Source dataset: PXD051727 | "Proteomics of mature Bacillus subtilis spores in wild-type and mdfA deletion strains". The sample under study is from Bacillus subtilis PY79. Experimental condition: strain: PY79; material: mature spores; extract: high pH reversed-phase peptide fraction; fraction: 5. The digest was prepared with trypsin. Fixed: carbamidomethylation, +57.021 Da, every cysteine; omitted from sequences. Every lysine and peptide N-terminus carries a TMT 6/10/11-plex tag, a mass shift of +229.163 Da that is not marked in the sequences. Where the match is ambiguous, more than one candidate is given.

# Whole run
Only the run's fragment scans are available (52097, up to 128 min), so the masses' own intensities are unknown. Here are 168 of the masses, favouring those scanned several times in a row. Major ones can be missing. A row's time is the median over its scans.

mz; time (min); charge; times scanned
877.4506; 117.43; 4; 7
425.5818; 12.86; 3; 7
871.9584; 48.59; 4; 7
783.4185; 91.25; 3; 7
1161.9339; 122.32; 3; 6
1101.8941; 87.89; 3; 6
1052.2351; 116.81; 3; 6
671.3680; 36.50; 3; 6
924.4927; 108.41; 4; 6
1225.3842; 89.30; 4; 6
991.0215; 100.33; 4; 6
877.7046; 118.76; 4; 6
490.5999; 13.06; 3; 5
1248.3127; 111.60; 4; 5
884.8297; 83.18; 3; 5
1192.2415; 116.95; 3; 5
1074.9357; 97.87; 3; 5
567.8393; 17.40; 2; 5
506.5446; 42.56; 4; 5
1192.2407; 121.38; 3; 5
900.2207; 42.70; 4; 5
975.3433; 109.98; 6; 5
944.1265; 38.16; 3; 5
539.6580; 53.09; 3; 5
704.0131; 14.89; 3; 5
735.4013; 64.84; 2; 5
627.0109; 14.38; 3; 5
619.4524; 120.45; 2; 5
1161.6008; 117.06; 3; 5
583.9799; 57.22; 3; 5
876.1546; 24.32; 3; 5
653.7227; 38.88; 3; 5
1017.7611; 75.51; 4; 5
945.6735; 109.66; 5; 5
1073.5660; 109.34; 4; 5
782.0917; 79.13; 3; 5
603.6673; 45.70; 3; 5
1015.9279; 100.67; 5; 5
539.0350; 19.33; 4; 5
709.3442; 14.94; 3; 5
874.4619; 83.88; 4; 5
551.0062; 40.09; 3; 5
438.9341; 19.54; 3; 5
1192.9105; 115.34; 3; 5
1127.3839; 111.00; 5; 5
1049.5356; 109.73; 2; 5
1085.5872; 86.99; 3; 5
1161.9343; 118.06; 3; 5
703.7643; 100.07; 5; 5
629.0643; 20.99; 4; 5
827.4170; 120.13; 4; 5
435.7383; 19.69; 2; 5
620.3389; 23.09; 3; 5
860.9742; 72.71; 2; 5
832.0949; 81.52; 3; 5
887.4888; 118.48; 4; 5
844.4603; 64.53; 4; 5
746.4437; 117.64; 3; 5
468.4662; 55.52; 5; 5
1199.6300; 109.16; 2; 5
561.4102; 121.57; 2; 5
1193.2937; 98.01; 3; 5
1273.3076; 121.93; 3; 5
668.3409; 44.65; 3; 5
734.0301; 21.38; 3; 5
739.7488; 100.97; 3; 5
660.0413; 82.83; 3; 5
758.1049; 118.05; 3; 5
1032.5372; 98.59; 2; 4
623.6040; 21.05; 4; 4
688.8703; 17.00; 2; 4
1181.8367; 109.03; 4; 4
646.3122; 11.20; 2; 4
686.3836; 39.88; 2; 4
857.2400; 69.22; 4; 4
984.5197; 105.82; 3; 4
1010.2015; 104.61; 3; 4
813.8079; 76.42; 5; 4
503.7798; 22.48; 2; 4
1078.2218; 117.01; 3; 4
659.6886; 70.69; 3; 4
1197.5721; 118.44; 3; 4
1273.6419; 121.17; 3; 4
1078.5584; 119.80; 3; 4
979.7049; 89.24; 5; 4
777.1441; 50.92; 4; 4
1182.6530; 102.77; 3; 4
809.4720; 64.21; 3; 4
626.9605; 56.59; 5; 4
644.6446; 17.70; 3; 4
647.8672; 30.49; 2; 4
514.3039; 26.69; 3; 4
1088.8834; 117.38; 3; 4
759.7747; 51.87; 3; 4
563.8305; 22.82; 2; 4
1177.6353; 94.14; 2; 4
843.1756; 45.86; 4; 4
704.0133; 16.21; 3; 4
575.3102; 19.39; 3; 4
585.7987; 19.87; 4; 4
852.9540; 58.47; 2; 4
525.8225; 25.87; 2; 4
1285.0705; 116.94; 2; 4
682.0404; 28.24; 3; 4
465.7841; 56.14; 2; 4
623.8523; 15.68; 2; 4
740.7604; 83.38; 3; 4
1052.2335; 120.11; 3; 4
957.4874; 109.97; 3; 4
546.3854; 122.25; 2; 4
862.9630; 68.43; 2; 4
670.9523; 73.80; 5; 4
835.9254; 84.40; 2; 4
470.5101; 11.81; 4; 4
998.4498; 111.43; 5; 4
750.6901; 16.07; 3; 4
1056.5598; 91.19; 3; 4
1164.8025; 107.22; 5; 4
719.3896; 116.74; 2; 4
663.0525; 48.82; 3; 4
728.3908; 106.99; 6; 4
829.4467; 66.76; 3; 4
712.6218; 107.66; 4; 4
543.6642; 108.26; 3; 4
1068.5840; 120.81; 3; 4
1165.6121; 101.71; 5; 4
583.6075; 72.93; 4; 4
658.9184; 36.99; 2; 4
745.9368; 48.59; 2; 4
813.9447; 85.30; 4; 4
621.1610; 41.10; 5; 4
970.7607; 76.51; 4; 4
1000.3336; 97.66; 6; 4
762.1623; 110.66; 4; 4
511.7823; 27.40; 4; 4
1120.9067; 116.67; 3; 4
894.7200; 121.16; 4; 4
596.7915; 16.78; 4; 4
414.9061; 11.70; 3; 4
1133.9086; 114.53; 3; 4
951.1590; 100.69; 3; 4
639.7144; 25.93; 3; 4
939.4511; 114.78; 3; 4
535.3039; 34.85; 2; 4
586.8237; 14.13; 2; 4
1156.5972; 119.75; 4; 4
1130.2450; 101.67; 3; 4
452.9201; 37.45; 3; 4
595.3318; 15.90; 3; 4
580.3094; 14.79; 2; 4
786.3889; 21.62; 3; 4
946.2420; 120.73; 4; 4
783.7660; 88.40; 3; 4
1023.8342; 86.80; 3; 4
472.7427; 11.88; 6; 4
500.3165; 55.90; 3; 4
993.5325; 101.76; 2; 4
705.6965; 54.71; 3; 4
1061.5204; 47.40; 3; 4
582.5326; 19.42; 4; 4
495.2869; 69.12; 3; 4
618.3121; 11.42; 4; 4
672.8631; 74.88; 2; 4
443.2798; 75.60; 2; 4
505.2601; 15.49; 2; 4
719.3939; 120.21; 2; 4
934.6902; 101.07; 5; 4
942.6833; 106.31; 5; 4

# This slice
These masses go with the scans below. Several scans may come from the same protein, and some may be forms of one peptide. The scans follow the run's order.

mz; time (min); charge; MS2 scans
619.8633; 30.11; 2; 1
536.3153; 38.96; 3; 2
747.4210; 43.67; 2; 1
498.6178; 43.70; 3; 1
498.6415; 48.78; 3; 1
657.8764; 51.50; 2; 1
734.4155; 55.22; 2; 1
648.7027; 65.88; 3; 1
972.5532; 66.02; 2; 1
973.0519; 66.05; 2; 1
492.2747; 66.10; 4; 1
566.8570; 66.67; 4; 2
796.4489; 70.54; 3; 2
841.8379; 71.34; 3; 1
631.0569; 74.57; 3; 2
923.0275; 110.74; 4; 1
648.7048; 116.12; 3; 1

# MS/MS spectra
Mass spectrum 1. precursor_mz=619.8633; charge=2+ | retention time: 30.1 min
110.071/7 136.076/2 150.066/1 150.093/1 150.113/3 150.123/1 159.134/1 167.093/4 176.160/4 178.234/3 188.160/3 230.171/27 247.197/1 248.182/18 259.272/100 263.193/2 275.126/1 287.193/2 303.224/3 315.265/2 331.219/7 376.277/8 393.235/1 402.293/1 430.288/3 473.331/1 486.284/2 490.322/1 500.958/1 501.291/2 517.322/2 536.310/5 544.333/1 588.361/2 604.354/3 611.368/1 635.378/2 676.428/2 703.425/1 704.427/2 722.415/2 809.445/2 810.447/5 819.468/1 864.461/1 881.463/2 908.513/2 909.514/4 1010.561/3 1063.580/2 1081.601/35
Proposed sequence: TVSSVCK, probable, 90%
From: RNA polymerase sigma factor SigI (sigI, O31654)
Assignments: cleaved tag (230.17) | a1 (303.22) | b1 (331.22) | y1 (376.28) | a2 (402.29) | b2 (430.29) | b3 (517.32) | y2 (536.31) | b4 (604.35) | y3 (635.38) | b5 (703.43) | y4 (722.42) | y5 (809.45) | y6 (908.51)

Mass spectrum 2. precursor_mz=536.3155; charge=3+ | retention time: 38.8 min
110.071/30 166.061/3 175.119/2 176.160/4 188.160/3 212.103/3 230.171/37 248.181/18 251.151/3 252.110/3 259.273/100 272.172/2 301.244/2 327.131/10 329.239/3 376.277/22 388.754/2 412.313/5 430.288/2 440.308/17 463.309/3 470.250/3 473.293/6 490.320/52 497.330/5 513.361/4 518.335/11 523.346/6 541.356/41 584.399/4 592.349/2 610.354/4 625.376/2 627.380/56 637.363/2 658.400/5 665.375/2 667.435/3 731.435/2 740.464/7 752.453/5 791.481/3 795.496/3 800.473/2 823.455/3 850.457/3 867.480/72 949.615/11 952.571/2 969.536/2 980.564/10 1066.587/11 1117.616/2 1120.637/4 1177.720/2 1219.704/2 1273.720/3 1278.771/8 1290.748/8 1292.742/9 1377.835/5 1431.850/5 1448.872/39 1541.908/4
Proposed sequence: PLTPNDIHNK, confident, 99%
From: Septum site-determining protein DivIVA (divIVA, P71021)
Assignments: immonium H (110.07) | int PN (212.10) | cleaved tag (230.17) | int IH (251.15) | int HN (252.11) | int PND (327.13) | y1 (376.28) | a2 (412.31) | b2 (440.31) | y2-NH3 (473.29) | y2 (490.32) | a3 (513.36) | b3-H2O (523.35) | b3 (541.36) | y3-NH3 (610.35) | y3 (627.38) | y4 (740.46) | b5 (752.45) | b6-NH3 (850.46) | b6 (867.48) | a7 (952.57) | y6 (969.54) | b7 (980.56) | y7 (1066.59) | b8 (1117.62)
Probably co-isolated: VTIDKESK/3 at m/z 536.34, with b2 (430.29) | y2 (463.31) | y3 (592.35) | b4 (658.40) | y4 (949.62) | y6 (1177.72) | y7 (1278.77)

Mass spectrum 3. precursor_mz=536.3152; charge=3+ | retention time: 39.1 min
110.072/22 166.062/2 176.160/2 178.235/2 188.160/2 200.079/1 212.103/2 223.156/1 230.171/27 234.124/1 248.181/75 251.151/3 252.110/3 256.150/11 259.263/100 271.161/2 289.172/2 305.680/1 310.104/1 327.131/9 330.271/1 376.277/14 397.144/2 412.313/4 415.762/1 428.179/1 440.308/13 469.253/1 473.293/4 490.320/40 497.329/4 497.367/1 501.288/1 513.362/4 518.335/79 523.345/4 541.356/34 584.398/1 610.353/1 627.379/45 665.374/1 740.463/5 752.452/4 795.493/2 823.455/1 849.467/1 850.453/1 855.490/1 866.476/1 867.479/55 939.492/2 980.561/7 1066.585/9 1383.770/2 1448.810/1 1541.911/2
The same precursor as scan 2 and at about the same time. Shared peaks include scan 2's b5, b6, b7, y1, y2, y3, y4 and y7.
Proposed sequence: PLTPNDIHNK, confident, 99%
From: Septum site-determining protein DivIVA (divIVA, P71021)
Assignments: immonium H (110.07) | int PN (212.10) | int IH-CO (223.16) | cleaved tag (230.17) | int IH (251.15) | int HN (252.11) | y3-NH3++ (305.68) | int PND (327.13) | y1 (376.28) | a2 (412.31) | int TPND (428.18) | b2 (440.31) | y2-NH3 (473.29) | y2 (490.32) | a3 (513.36) | b3-H2O (523.35) | b3 (541.36) | y3-NH3 (610.35) | y3 (627.38) | y4 (740.46) | b5 (752.45) | b6-H2O (849.47) | b6-NH3 (850.45) | y5 (855.49) | b6 (867.48) | b7 (980.56) | y7 (1066.59)

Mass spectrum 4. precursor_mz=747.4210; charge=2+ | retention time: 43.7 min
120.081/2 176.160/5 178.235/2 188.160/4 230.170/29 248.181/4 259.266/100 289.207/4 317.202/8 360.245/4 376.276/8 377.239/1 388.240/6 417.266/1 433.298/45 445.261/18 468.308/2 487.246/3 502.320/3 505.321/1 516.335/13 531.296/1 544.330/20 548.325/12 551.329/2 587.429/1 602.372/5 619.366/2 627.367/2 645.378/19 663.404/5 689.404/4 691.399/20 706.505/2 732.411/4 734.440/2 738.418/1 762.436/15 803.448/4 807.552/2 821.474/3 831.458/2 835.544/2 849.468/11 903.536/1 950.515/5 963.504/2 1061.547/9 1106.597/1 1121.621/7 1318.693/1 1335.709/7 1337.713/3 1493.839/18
Proposed sequence: SAGVFASPN[Deamidated]GK, confident, 99%
From: Protein-arginine-phosphatase (ywlE, P39155)
Assignments: immonium F (120.08) | cleaved tag (230.17) | a1 (289.21) | b1 (317.20) | a2 (360.25) | y1 (376.28) | b2 (388.24) | a3 (417.27) | y2 (433.30) | b3 (445.26) | a4 (516.34) | y3-NH3 (531.30) | b4 (544.33) | y3 (548.33) | y4-H2O (627.37) | y4 (645.38) | a5 (663.40) | b5 (691.40) | y5 (732.41) | a6 (734.44) | prec-H2O++ (738.42) | b6 (762.44) | y6 (803.45) | a7 (821.47) | b7-H2O (831.46) | b7 (849.47) | y7 (950.52) | b9 (1061.55) | y9 (1106.60) | prec (1493.84)

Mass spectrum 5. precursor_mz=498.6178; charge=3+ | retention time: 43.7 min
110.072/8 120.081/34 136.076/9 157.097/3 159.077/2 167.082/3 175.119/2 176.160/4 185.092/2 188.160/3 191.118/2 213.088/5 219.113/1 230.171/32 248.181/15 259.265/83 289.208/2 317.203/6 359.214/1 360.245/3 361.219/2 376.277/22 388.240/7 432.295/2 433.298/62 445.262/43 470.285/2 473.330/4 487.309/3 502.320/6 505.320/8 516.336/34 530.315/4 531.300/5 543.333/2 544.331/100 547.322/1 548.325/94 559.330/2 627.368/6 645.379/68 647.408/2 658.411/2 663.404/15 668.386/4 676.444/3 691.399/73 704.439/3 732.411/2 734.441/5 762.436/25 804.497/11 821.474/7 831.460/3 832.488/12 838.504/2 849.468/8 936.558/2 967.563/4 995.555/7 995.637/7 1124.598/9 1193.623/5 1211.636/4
The same neutral mass as scan 4, in a different charge state and at about the same time. Recurring here: scan 4's b5, b6, b7, y1, y2, y3, y4 and y5.
Proposed sequence: SAGVFASPN[Deamidated]GK, confident, 99%
From: Protein-arginine-phosphatase (ywlE, P39155)
Assignments: immonium F (120.08) | int GV (157.10) | int AS (159.08) | int SP-H2O (167.08) | int SP (185.09) | int FA-CO (191.12) | int PN[Deamidated] (213.09) | int FA (219.11) | cleaved tag (230.17) | a1 (289.21) | b1 (317.20) | a2 (360.25) | y1 (376.28) | b2 (388.24) | y2 (433.30) | b3 (445.26) | a4 (516.34) | y3-H2O (530.32) | y3-NH3 (531.30) | b4 (544.33) | y3 (548.33) | y4-H2O (627.37) | y4 (645.38) | a5 (663.40) | b5 (691.40) | y5 (732.41) | a6 (734.44) | b6 (762.44) | a7 (821.47) | b7-H2O (831.46) | b7 (849.47)

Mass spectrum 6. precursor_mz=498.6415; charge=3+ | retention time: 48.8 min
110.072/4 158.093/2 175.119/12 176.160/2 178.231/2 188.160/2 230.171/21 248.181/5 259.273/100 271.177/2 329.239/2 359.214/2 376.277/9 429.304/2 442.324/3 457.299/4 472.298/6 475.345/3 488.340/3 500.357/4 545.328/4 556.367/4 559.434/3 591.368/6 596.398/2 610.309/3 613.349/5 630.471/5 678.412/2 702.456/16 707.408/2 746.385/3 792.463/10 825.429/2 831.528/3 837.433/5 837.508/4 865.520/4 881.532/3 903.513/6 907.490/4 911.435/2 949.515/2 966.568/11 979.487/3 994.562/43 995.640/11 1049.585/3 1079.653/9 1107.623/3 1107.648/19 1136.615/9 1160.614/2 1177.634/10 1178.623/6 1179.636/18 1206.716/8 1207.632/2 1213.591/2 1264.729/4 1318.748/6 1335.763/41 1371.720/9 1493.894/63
Proposed sequence: KDYEIVLR, confident, 99%
From: Septum site-determining protein DivIVA (divIVA, P71021)
Assignments: y1-NH3 (158.09) | y1 (175.12) | cleaved tag (230.17) | y2-NH3 (271.18) | y4 (500.36) | b5-H2O++ (545.33) | a1 (559.43) | b2 (702.46) | y6 (792.46) | b3 (865.52) | y7 (907.49) | a4 (966.57) | b4 (994.56) | a5 (1079.65) | b5 (1107.65) | b6 (1206.72)

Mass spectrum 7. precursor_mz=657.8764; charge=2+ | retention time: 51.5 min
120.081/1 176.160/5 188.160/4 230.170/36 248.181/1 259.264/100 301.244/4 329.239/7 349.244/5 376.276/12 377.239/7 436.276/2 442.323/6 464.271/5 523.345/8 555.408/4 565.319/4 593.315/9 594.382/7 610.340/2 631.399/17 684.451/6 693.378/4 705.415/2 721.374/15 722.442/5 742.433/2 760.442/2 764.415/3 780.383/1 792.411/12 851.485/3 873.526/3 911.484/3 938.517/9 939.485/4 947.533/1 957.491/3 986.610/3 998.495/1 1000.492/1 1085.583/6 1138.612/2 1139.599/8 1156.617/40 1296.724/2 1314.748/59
Proposed sequence: FSEQAFK, confident, 99%
From: Poly(glycerol-phosphate) alpha-glucosyltransferase (tagE, P13484)
Assignments: immonium F (120.08) | cleaved tag (230.17) | a1 (349.24) | y1 (376.28) | b1 (377.24) | a2 (436.28) | b2 (464.27) | y2 (523.35) | a3 (565.32) | b3 (593.32) | y3 (594.38) | a4 (693.38) | y4-NH3 (705.42) | b4 (721.37) | y4 (722.44) | a5 (764.42) | b5 (792.41) | y5 (851.49) | a6 (911.48) | y6 (938.52) | b6 (939.49) | prec (1314.75)

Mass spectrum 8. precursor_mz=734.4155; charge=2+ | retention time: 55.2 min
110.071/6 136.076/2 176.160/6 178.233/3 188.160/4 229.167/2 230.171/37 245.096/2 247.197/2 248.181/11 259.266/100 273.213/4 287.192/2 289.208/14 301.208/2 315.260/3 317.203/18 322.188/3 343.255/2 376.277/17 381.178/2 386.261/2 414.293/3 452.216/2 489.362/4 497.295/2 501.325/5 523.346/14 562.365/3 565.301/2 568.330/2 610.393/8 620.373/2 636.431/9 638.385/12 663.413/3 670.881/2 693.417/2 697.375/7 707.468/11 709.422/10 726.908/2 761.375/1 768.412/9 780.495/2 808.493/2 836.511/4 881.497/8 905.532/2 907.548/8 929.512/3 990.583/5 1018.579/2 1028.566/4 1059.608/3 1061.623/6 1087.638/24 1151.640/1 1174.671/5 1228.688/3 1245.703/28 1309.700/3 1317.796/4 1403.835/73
Proposed sequence: SPM[Oxidation]AEALFK, confident, 99%
From: Protein-arginine-phosphatase (ywlE, P39155)
Assignments: cleaved tag (230.17) | a1 (289.21) | b1 (317.20) | y1 (376.28) | a2 (386.26) | b3-CH4SO (497.30) | y2 (523.35) | b4-CH4SO (568.33) | y3 (636.43) | b5-CH4SO (697.38) | y4 (707.47) | b5 (761.38) | b6-CH4SO (768.41) | y5 (836.51) | b7-CH4SO (881.50) | y6 (907.55) | y7-CH4SO (990.58) | b8-CH4SO (1028.57) | y8-CH4SO (1087.64) | y8 (1151.64)

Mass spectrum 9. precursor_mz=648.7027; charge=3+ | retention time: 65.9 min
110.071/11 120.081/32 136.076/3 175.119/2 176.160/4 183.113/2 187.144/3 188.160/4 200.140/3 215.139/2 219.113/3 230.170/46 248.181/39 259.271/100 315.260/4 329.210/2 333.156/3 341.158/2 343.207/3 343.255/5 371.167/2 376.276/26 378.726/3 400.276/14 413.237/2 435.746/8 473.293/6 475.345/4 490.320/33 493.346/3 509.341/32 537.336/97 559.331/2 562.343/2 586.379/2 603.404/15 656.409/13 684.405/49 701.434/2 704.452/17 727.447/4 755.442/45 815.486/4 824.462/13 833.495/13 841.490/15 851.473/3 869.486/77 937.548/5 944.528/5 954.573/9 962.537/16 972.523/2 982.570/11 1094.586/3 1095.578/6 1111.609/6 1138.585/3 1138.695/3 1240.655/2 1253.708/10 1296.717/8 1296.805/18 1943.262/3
Proposed sequence: IGHFANIEETLNK, confident, 99%
From: Septum site-determining protein DivIVA (divIVA, P71021)
Assignments: immonium H (110.07) | immonium F (120.08) | int TL-CO (187.14) | int TL (215.14) | int FA (219.11) | cleaved tag (230.17) | a1 (315.26) | int FAN (333.16) | b1 (343.26) | y1 (376.28) | b2 (400.28) | y2-NH3 (473.29) | y2 (490.32) | a3 (509.34) | b3 (537.34) | y3-NH3 (586.38) | y3 (603.40) | a4 (656.41) | b4 (684.41) | y4 (704.45) | a5 (727.45) | b5 (755.44) | y5-H2O (815.49) | y5 (833.50) | a6 (841.49) | b6-H2O (851.47) | b6 (869.49) | y6-H2O (944.53) | a7 (954.57) | y6 (962.54) | b7 (982.57) | b8-NH3 (1094.59) | b8 (1111.61) | b9 (1240.66)

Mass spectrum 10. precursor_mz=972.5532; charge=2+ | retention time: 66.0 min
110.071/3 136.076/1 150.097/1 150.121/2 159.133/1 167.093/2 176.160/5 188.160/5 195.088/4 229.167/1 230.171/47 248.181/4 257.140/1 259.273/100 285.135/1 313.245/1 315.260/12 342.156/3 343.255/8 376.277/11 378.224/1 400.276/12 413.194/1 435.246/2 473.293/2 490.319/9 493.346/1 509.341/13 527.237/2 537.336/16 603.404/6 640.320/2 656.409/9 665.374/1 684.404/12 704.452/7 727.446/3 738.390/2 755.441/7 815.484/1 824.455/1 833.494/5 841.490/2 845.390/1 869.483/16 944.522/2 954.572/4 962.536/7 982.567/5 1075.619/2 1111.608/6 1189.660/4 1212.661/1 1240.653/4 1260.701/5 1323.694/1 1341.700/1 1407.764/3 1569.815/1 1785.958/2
Same neutral mass as scan 9, in a different charge state and at about the same time. Recurring here: scan 9's b8, b9, y1, y2, y3, y4, y5 and y6.
Proposed sequence: IGHFANIEETLNK, confident, 99%
From: Septum site-determining protein DivIVA (divIVA, P71021)
Assignments: immonium H (110.07) | int GH-CO (167.09) | int GH (195.09) | cleaved tag (230.17) | int HF-CO (257.14) | int HF (285.14) | a1 (315.26) | int GHF (342.16) | b1 (343.26) | y1 (376.28) | b2 (400.28) | int GHFA (413.19) | b6++ (435.25) | y2-NH3 (473.29) | y2 (490.32) | a3 (509.34) | b3 (537.34) | y3 (603.40) | a4 (656.41) | b4 (684.40) | y4 (704.45) | a5 (727.45) | b5 (755.44) | y5-H2O (815.48) | y5 (833.49) | a6 (841.49) | b6 (869.48) | y6-H2O (944.52) | a7 (954.57) | y6 (962.54) | b7 (982.57) | y7 (1075.62) | b8 (1111.61) | y8 (1189.66) | a9 (1212.66) | b9 (1240.65) | y9 (1260.70) | b10-H2O (1323.69) | b10 (1341.70) | y10 (1407.76)

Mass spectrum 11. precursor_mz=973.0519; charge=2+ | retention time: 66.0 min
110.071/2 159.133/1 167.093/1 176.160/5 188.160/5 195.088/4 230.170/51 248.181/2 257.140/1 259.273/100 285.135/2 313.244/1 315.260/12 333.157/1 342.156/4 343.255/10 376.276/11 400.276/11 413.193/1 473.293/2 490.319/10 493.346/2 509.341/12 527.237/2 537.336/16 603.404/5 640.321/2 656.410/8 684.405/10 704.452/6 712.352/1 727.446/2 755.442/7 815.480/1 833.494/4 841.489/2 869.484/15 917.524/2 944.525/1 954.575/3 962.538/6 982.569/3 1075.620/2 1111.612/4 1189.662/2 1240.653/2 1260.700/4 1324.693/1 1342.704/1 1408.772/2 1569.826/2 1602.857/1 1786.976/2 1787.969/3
Proposed sequence: IGHFANIEETLNK via the M+1 peak, confident, 99%
From: Septum site-determining protein DivIVA (divIVA, P71021)
Assignments: immonium H (110.07) | int GH-CO (167.09) | int GH (195.09) | cleaved tag (230.17) | int HF-CO (257.14) | int HF (285.14) | a1 (315.26) | int FAN (333.16) | int GHF (342.16) | b1 (343.26) | y1 (376.28) | b2 (400.28) | int GHFA (413.19) | y2-NH3 (473.29) | y2 (490.32) | a3 (509.34) | b3 (537.34) | y3 (603.40) | a4 (656.41) | b4 (684.41) | y4 (704.45) | a5 (727.45) | b5 (755.44) | y5-H2O (815.48) | y5 (833.49) | a6 (841.49) | b6 (869.48) | y6-H2O (944.53) | a7 (954.58) | y6 (962.54) | b7 (982.57) | y7 (1075.62) | b8 (1111.61) | y8 (1189.66) | b9 (1240.65) | y9 (1260.70)

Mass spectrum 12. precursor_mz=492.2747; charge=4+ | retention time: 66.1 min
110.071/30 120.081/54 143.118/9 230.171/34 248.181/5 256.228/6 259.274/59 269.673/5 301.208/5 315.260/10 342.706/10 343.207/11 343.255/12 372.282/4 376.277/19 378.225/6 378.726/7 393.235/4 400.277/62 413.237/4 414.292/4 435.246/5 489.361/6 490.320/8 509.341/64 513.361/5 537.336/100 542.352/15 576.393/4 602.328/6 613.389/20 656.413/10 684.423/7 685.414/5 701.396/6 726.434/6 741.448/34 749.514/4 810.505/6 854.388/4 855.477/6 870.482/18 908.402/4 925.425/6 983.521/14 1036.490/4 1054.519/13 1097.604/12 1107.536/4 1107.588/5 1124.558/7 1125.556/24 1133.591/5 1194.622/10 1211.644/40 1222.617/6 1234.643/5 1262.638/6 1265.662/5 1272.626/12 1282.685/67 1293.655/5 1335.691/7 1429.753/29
Relative to scan 10, this peptide measures about 21.98 Da heavier. Recurring here: that scan's b1, b2, b3, b6++, y1 and y2. Moved by the same mass: scan 10's b8 to 1133.59, b9 to 1262.64, y7 to 1097.60, y8 to 1211.64, y9 to 1282.69.
Proposed sequence: IGHFANIEETLNK and a sodium ion in place of a proton (+21.982 Da), position not fixed by the fragments, probable, 90%
From: Septum site-determining protein DivIVA (divIVA, P71021)
Assignments: immonium H (110.07) | immonium F (120.08) | cleaved tag (230.17) | a1 (315.26) | b4++ (342.71) | b1 (343.26) | a2 (372.28) | y1 (376.28) | b5++ (378.23) | b2 (400.28) | b6++ (435.25) | y2 (490.32) | a3 (509.34) | b3 (537.34) | y7 (1097.60) | b8 (1133.59) | y8-NH3 (1194.62) | y8 (1211.64) | a9 (1234.64) | b9 (1262.64) | y9-NH3 (1265.66) | y9 (1282.69) | y10 (1429.75)

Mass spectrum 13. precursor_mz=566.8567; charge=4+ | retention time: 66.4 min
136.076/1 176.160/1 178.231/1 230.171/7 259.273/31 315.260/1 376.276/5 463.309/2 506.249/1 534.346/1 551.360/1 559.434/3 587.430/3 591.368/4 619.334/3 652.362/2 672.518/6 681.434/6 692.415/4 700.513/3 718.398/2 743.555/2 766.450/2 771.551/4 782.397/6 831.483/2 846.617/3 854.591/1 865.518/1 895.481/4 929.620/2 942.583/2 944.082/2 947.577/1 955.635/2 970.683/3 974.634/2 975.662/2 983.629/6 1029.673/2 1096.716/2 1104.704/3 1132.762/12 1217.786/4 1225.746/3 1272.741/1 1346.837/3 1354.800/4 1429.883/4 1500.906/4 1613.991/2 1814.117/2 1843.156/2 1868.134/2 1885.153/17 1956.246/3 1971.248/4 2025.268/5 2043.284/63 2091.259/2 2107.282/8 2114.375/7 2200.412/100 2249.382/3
Proposed sequence: KIAM[Oxidation]EIEELKK, probable, 90%
From: Septum site-determining protein DivIVA (divIVA, P71021)
Assignments: cleaved tag (230.17) | y1 (376.28) | a1 (559.43) | b1 (587.43) | a2 (672.52) | b2 (700.51) | a3 (743.56) | b9++ (766.45) | b3 (771.55) | y3 (846.62) | b4-CH4SO (854.59) | y4 (975.66) | b5-CH4SO (983.63) | b6-CH4SO (1096.72) | y5 (1104.70) | y6 (1217.79) | b7-NH3 (1272.74) | y7 (1346.84) | b8-CH4SO (1354.80) | y9-CH4SO (1500.91) | y10-CH4SO (1613.99)
Probably co-isolated: M[Oxidation]ELYIITGASK/3 at m/z 567.33, with y2 (463.31) | b2 (506.25) | y3 (534.35) | y4 (591.37) | b3 (619.33) | y5 (692.42) | b4 (782.40) | b5 (895.48)

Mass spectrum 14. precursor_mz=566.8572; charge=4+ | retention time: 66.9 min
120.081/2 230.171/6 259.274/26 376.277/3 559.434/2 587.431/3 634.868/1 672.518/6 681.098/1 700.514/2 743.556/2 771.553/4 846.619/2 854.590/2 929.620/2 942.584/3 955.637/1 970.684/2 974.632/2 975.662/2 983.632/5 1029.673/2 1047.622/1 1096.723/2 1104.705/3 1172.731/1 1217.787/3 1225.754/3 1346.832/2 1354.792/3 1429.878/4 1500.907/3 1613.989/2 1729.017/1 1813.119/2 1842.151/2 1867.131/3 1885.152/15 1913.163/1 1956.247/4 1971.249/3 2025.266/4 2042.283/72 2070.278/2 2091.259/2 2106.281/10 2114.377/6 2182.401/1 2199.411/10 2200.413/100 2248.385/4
The same precursor as scan 13. Recurring here: scan 13's b2, b3, y1, y3, y4, y5, y6 and y7.
Proposed sequence: KIAM[Oxidation]EIEELKK, probable, 90%
From: Septum site-determining protein DivIVA (divIVA, P71021)
Assignments: cleaved tag (230.17) | y1 (376.28) | a1 (559.43) | b1 (587.43) | a2 (672.52) | b2 (700.51) | a3 (743.56) | b3 (771.55) | y3 (846.62) | b4-CH4SO (854.59) | y4 (975.66) | b5-CH4SO (983.63) | b5 (1047.62) | y5 (1104.71) | y6 (1217.79) | b7-CH4SO (1225.75) | y7 (1346.83) | b8-CH4SO (1354.79) | y8-CH4SO (1429.88) | y9-CH4SO (1500.91) | y10-CH4SO (1613.99)

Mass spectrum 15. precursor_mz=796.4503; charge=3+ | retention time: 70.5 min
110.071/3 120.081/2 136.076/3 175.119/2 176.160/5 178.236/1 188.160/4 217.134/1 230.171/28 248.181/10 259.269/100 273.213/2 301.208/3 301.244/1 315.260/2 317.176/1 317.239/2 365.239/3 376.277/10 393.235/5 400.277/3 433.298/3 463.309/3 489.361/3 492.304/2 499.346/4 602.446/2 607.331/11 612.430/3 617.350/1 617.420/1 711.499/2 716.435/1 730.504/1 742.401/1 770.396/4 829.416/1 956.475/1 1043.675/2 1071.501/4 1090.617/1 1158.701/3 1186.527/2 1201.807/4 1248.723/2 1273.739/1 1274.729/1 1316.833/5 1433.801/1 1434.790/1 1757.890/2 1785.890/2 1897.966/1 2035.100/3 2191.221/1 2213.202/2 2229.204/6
Proposed sequence: YVDYWN[Deamidated]DKNQLIK, confident, 99%
From: Poly(glycerol-phosphate) alpha-glucosyltransferase (tagE, P13484)
Assignments: immonium Y (136.08) | cleaved tag (230.17) | a1 (365.24) | y1 (376.28) | b1 (393.24) | y2 (489.36) | b2 (492.30) | y3 (602.45) | b3 (607.33) | y8++ (716.44) | y4 (730.50) | a4 (742.40) | b4 (770.40) | b9++ (829.42) | b5 (956.48) | b6 (1071.50) | b7 (1186.53) | y6 (1201.81) | y7 (1316.83) | a10 (1757.89) | b10 (1785.89)

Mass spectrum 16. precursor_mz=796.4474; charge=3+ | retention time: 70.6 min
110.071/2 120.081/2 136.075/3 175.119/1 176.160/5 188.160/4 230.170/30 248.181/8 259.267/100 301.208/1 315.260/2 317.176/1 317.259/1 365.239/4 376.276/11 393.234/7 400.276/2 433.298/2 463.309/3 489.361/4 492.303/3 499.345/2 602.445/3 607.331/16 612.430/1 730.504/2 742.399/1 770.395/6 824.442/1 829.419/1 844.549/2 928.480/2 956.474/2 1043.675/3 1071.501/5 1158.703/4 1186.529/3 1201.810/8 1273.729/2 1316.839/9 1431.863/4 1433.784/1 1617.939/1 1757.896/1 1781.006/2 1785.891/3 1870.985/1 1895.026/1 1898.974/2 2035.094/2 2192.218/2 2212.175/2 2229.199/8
Same precursor as scan 15 and at about the same time. The peaks in common include that scan's b9++, b10, y1, y2, y3, y4, y6 and y7.
Proposed sequence: YVDYWN[Deamidated]DKNQLIK, confident, 99%
From: Poly(glycerol-phosphate) alpha-glucosyltransferase (tagE, P13484)
Assignments: immonium Y (136.08) | cleaved tag (230.17) | a1 (365.24) | y1 (376.28) | b1 (393.23) | y2 (489.36) | b2 (492.30) | y3 (602.45) | b3 (607.33) | y4 (730.50) | a4 (742.40) | b4 (770.40) | b9++ (829.42) | y5 (844.55) | a5 (928.48) | b5 (956.47) | b6 (1071.50) | b7 (1186.53) | y6 (1201.81) | y7 (1316.84) | y8 (1431.86) | y9 (1617.94) | a10 (1757.90) | y10 (1781.01) | b10 (1785.89) | a11 (1870.99) | b11 (1898.97)

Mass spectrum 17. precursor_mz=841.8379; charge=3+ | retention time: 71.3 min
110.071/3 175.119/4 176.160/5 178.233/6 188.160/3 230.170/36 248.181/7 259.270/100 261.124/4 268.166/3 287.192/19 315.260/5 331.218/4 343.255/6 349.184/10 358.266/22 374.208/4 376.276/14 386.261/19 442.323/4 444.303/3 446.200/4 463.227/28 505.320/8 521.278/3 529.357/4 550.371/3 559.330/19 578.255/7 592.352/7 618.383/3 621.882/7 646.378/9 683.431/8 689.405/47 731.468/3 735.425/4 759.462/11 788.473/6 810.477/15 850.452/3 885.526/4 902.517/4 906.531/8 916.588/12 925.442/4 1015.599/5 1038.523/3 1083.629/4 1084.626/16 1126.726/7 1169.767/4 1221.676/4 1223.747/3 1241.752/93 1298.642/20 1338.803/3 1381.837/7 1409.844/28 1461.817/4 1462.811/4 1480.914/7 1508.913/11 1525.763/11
Proposed sequence: TIDKPLDPAVLNVPSEK, confident, 99%
From: Poly(glycerol-phosphate) alpha-glucosyltransferase (tagE, P13484)
Assignments: cleaved tag (230.17) | int PAV (268.17) | b1 (331.22) | y1-H2O (358.27) | y1 (376.28) | b2 (444.30) | y2 (505.32) | b3 (559.33) | y3 (592.35) | int IDKP (683.43) | y4 (689.41) | y5 (788.47) | y6 (902.52) | b4 (916.59) | y7 (1015.60) | b6 (1126.73) | b7-H2O (1223.75) | b7 (1241.75) | b8 (1338.80) | b9 (1409.84) | a10 (1480.91) | b10 (1508.91)

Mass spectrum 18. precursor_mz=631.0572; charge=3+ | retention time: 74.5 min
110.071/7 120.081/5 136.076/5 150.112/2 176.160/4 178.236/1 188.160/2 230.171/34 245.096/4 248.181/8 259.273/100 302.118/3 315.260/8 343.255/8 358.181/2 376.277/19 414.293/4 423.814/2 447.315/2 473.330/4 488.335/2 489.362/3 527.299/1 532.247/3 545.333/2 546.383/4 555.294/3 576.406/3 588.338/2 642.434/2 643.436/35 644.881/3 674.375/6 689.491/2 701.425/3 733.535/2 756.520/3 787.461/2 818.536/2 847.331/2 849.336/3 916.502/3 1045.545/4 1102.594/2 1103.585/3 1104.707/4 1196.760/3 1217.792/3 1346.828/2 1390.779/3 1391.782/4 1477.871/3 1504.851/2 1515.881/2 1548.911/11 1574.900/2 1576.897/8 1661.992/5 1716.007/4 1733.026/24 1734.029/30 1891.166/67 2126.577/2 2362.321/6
Against scan 13, this peptide measures about 373.25 Da lighter. The peaks in common include that scan's y1, y5, y6 and y7.
Proposed sequence: IAMEIEELKK, confident, 99%
From: Septum site-determining protein DivIVA (divIVA, P71021)
Assignments: cleaved tag (230.17) | a1 (315.26) | b1 (343.26) | y1 (376.28) | b2 (414.29) | y3++ (423.81) | y4++ (488.34) | b3 (545.33) | b4 (674.38) | y2 (733.54) | b5 (787.46) | b6 (916.50) | b7 (1045.55) | y5 (1104.71) | y6 (1217.79) | y7 (1346.83) | y8 (1477.87) | b9 (1515.88) | y9 (1548.91) | prec (1891.17)

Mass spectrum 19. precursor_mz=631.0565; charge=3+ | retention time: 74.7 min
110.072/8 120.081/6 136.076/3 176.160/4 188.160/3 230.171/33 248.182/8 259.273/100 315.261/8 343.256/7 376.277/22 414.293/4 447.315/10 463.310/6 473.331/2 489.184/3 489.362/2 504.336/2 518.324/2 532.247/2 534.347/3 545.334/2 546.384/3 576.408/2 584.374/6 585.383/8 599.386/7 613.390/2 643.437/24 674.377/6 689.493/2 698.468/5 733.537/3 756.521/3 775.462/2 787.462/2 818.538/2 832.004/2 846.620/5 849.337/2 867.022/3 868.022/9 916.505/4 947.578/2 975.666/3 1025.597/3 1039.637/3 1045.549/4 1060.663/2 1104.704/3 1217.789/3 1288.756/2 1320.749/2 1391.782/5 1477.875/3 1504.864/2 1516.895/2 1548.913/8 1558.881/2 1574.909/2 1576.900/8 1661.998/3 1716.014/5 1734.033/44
Same precursor as scan 18 and at about the same time. Recurring here: that scan's b6, b7, y1, y2, y5, y6, y8 and y9.
Proposed sequence: IAMEIEELKK, confident, 99%
From: Septum site-determining protein DivIVA (divIVA, P71021)
Assignments: cleaved tag (230.17) | a1 (315.26) | b1 (343.26) | y1 (376.28) | b2 (414.29) | b3 (545.33) | b4 (674.38) | y2 (733.54) | b5 (787.46) | y3 (846.62) | b6 (916.51) | y4 (975.67) | b7 (1045.55) | y5 (1104.70) | y6 (1217.79) | y8 (1477.88) | y9 (1548.91)

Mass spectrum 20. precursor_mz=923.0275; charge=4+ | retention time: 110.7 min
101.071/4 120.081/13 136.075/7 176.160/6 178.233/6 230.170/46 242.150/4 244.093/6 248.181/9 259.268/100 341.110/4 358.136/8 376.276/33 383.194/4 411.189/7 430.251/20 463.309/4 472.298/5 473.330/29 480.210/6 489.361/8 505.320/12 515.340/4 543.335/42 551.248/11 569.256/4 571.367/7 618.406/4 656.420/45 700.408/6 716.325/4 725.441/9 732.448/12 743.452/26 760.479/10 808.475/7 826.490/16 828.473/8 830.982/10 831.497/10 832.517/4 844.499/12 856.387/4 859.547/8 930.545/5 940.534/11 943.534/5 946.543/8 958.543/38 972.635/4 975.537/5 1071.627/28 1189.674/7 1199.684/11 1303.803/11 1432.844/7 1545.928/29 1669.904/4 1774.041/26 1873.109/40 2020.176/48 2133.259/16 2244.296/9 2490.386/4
Proposed sequence: AEIISTNLQNDQLFVIDLEKDVNIEK, probable, 90%
From: Poly(glycerol-phosphate) alpha-glucosyltransferase (tagE, P13484)
Assignments: immonium Q (101.07) | immonium F (120.08) | cleaved tag (230.17) | int LQ (242.15) | int DQ (244.09) | int QND (358.14) | y1 (376.28) | b2 (430.25) | y2 (505.32) | a3 (515.34) | b3 (543.34) | y3 (618.41) | b4 (656.42) | b5-H2O (725.44) | y4 (732.45) | b5 (743.45) | b6-H2O (826.49) | y10++ (830.98) | b6 (844.50) | a7 (930.55) | b7-H2O (940.53) | y6 (946.54) | b7 (958.54) | b8 (1071.63) | b9 (1199.68) | y7 (1303.80) | y8 (1432.84) | y9 (1545.93) | b13 (1669.90) | y11 (1774.04) | y12 (1873.11) | y13 (2020.18) | y14 (2133.26) | y15-NH3 (2244.30) | y17 (2490.39)

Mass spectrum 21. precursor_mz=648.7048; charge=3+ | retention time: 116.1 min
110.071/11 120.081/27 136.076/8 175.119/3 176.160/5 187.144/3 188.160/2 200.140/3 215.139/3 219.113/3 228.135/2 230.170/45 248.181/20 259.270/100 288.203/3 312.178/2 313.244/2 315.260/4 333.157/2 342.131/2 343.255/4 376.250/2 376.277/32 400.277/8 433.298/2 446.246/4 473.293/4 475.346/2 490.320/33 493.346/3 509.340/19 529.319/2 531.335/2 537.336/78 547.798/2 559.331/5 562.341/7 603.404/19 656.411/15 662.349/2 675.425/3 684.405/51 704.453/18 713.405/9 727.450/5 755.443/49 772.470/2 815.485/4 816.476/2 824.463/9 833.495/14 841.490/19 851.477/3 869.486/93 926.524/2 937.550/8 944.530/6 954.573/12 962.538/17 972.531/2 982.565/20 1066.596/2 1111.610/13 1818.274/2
The same neutral mass as scan 10, at another charge, but 50 min later. Recurring here: that scan's b7, b8, y1, y2, y3, y4, y5 and y6.
Proposed sequence: IGHFANIEETLNK, confident, 99%
From: Septum site-determining protein DivIVA (divIVA, P71021)
Assignments: immonium H (110.07) | immonium F (120.08) | int TL-CO (187.14) | int NI-CO (200.14) | int TL (215.14) | int FA (219.11) | int NI (228.14) | cleaved tag (230.17) | a1 (315.26) | int FAN (333.16) | b1 (343.26) | y1 (376.28) | b2 (400.28) | y2-NH3 (473.29) | y2 (490.32) | a3 (509.34) | b3 (537.34) | b8-NH3++ (547.80) | y3 (603.40) | a4 (656.41) | b10-H2O++ (662.35) | b4 (684.41) | y4 (704.45) | a5 (727.45) | b5 (755.44) | y5-H2O (815.49) | y5-NH3 (816.48) | y5 (833.50) | a6 (841.49) | b6-H2O (851.48) | b6 (869.49) | y6-H2O (944.53) | a7 (954.57) | y6 (962.54) | b7 (982.57) | b8 (1111.61)

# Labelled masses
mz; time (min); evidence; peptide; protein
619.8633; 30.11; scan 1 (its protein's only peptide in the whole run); TVSSVCK; sigI (rests on one peptide)
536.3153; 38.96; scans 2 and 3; PLTPNDIHNK; divIVA
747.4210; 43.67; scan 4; SAGVFASPN[Deamidated]GK; ywlE
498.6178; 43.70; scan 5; SAGVFASPN[Deamidated]GK; ywlE
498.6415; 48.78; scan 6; KDYEIVLR; divIVA
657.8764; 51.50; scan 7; FSEQAFK; tagE
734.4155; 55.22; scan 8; SPM[Oxidation]AEALFK; ywlE
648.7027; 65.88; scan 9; IGHFANIEETLNK; divIVA
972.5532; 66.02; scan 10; IGHFANIEETLNK; divIVA
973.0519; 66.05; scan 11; IGHFANIEETLNK via the M+1 peak; divIVA
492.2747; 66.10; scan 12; IGHFANIEETLNK plus a sodium ion in place of a proton (+21.982 Da), site not determined; divIVA
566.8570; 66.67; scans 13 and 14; KIAM[Oxidation]EIEELKK; divIVA
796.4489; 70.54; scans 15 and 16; YVDYWN[Deamidated]DKNQLIK; tagE
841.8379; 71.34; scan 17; TIDKPLDPAVLNVPSEK; tagE
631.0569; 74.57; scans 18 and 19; IAMEIEELKK; divIVA
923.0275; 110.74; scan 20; AEIISTNLQNDQLFVIDLEKDVNIEK; tagE
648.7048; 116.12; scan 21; IGHFANIEETLNK; divIVA

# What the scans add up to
- Scans 2, 3, 6, 9, 10, 11, 12, 13, 14, 18, 19 and 21: 5 peptides of Septum site-determining protein DivIVA (divIVA, P71021). These scans cover residues 2-11, 34-41, 57-69 and 113-123 of its 164 residues.
- Scans 4, 5 and 8: 2 peptides of Protein-arginine-phosphatase (ywlE, P39155). These scans cover residues 14-22 and 36-46 of its 150 residues.
- Scans 7, 15, 16, 17 and 20: 4 peptides of Poly(glycerol-phosphate) alpha-glucosyltransferase (tagE, P13484). These scans cover residues 147-159, 331-347, 495-501 and 581-606 of its 673 residues.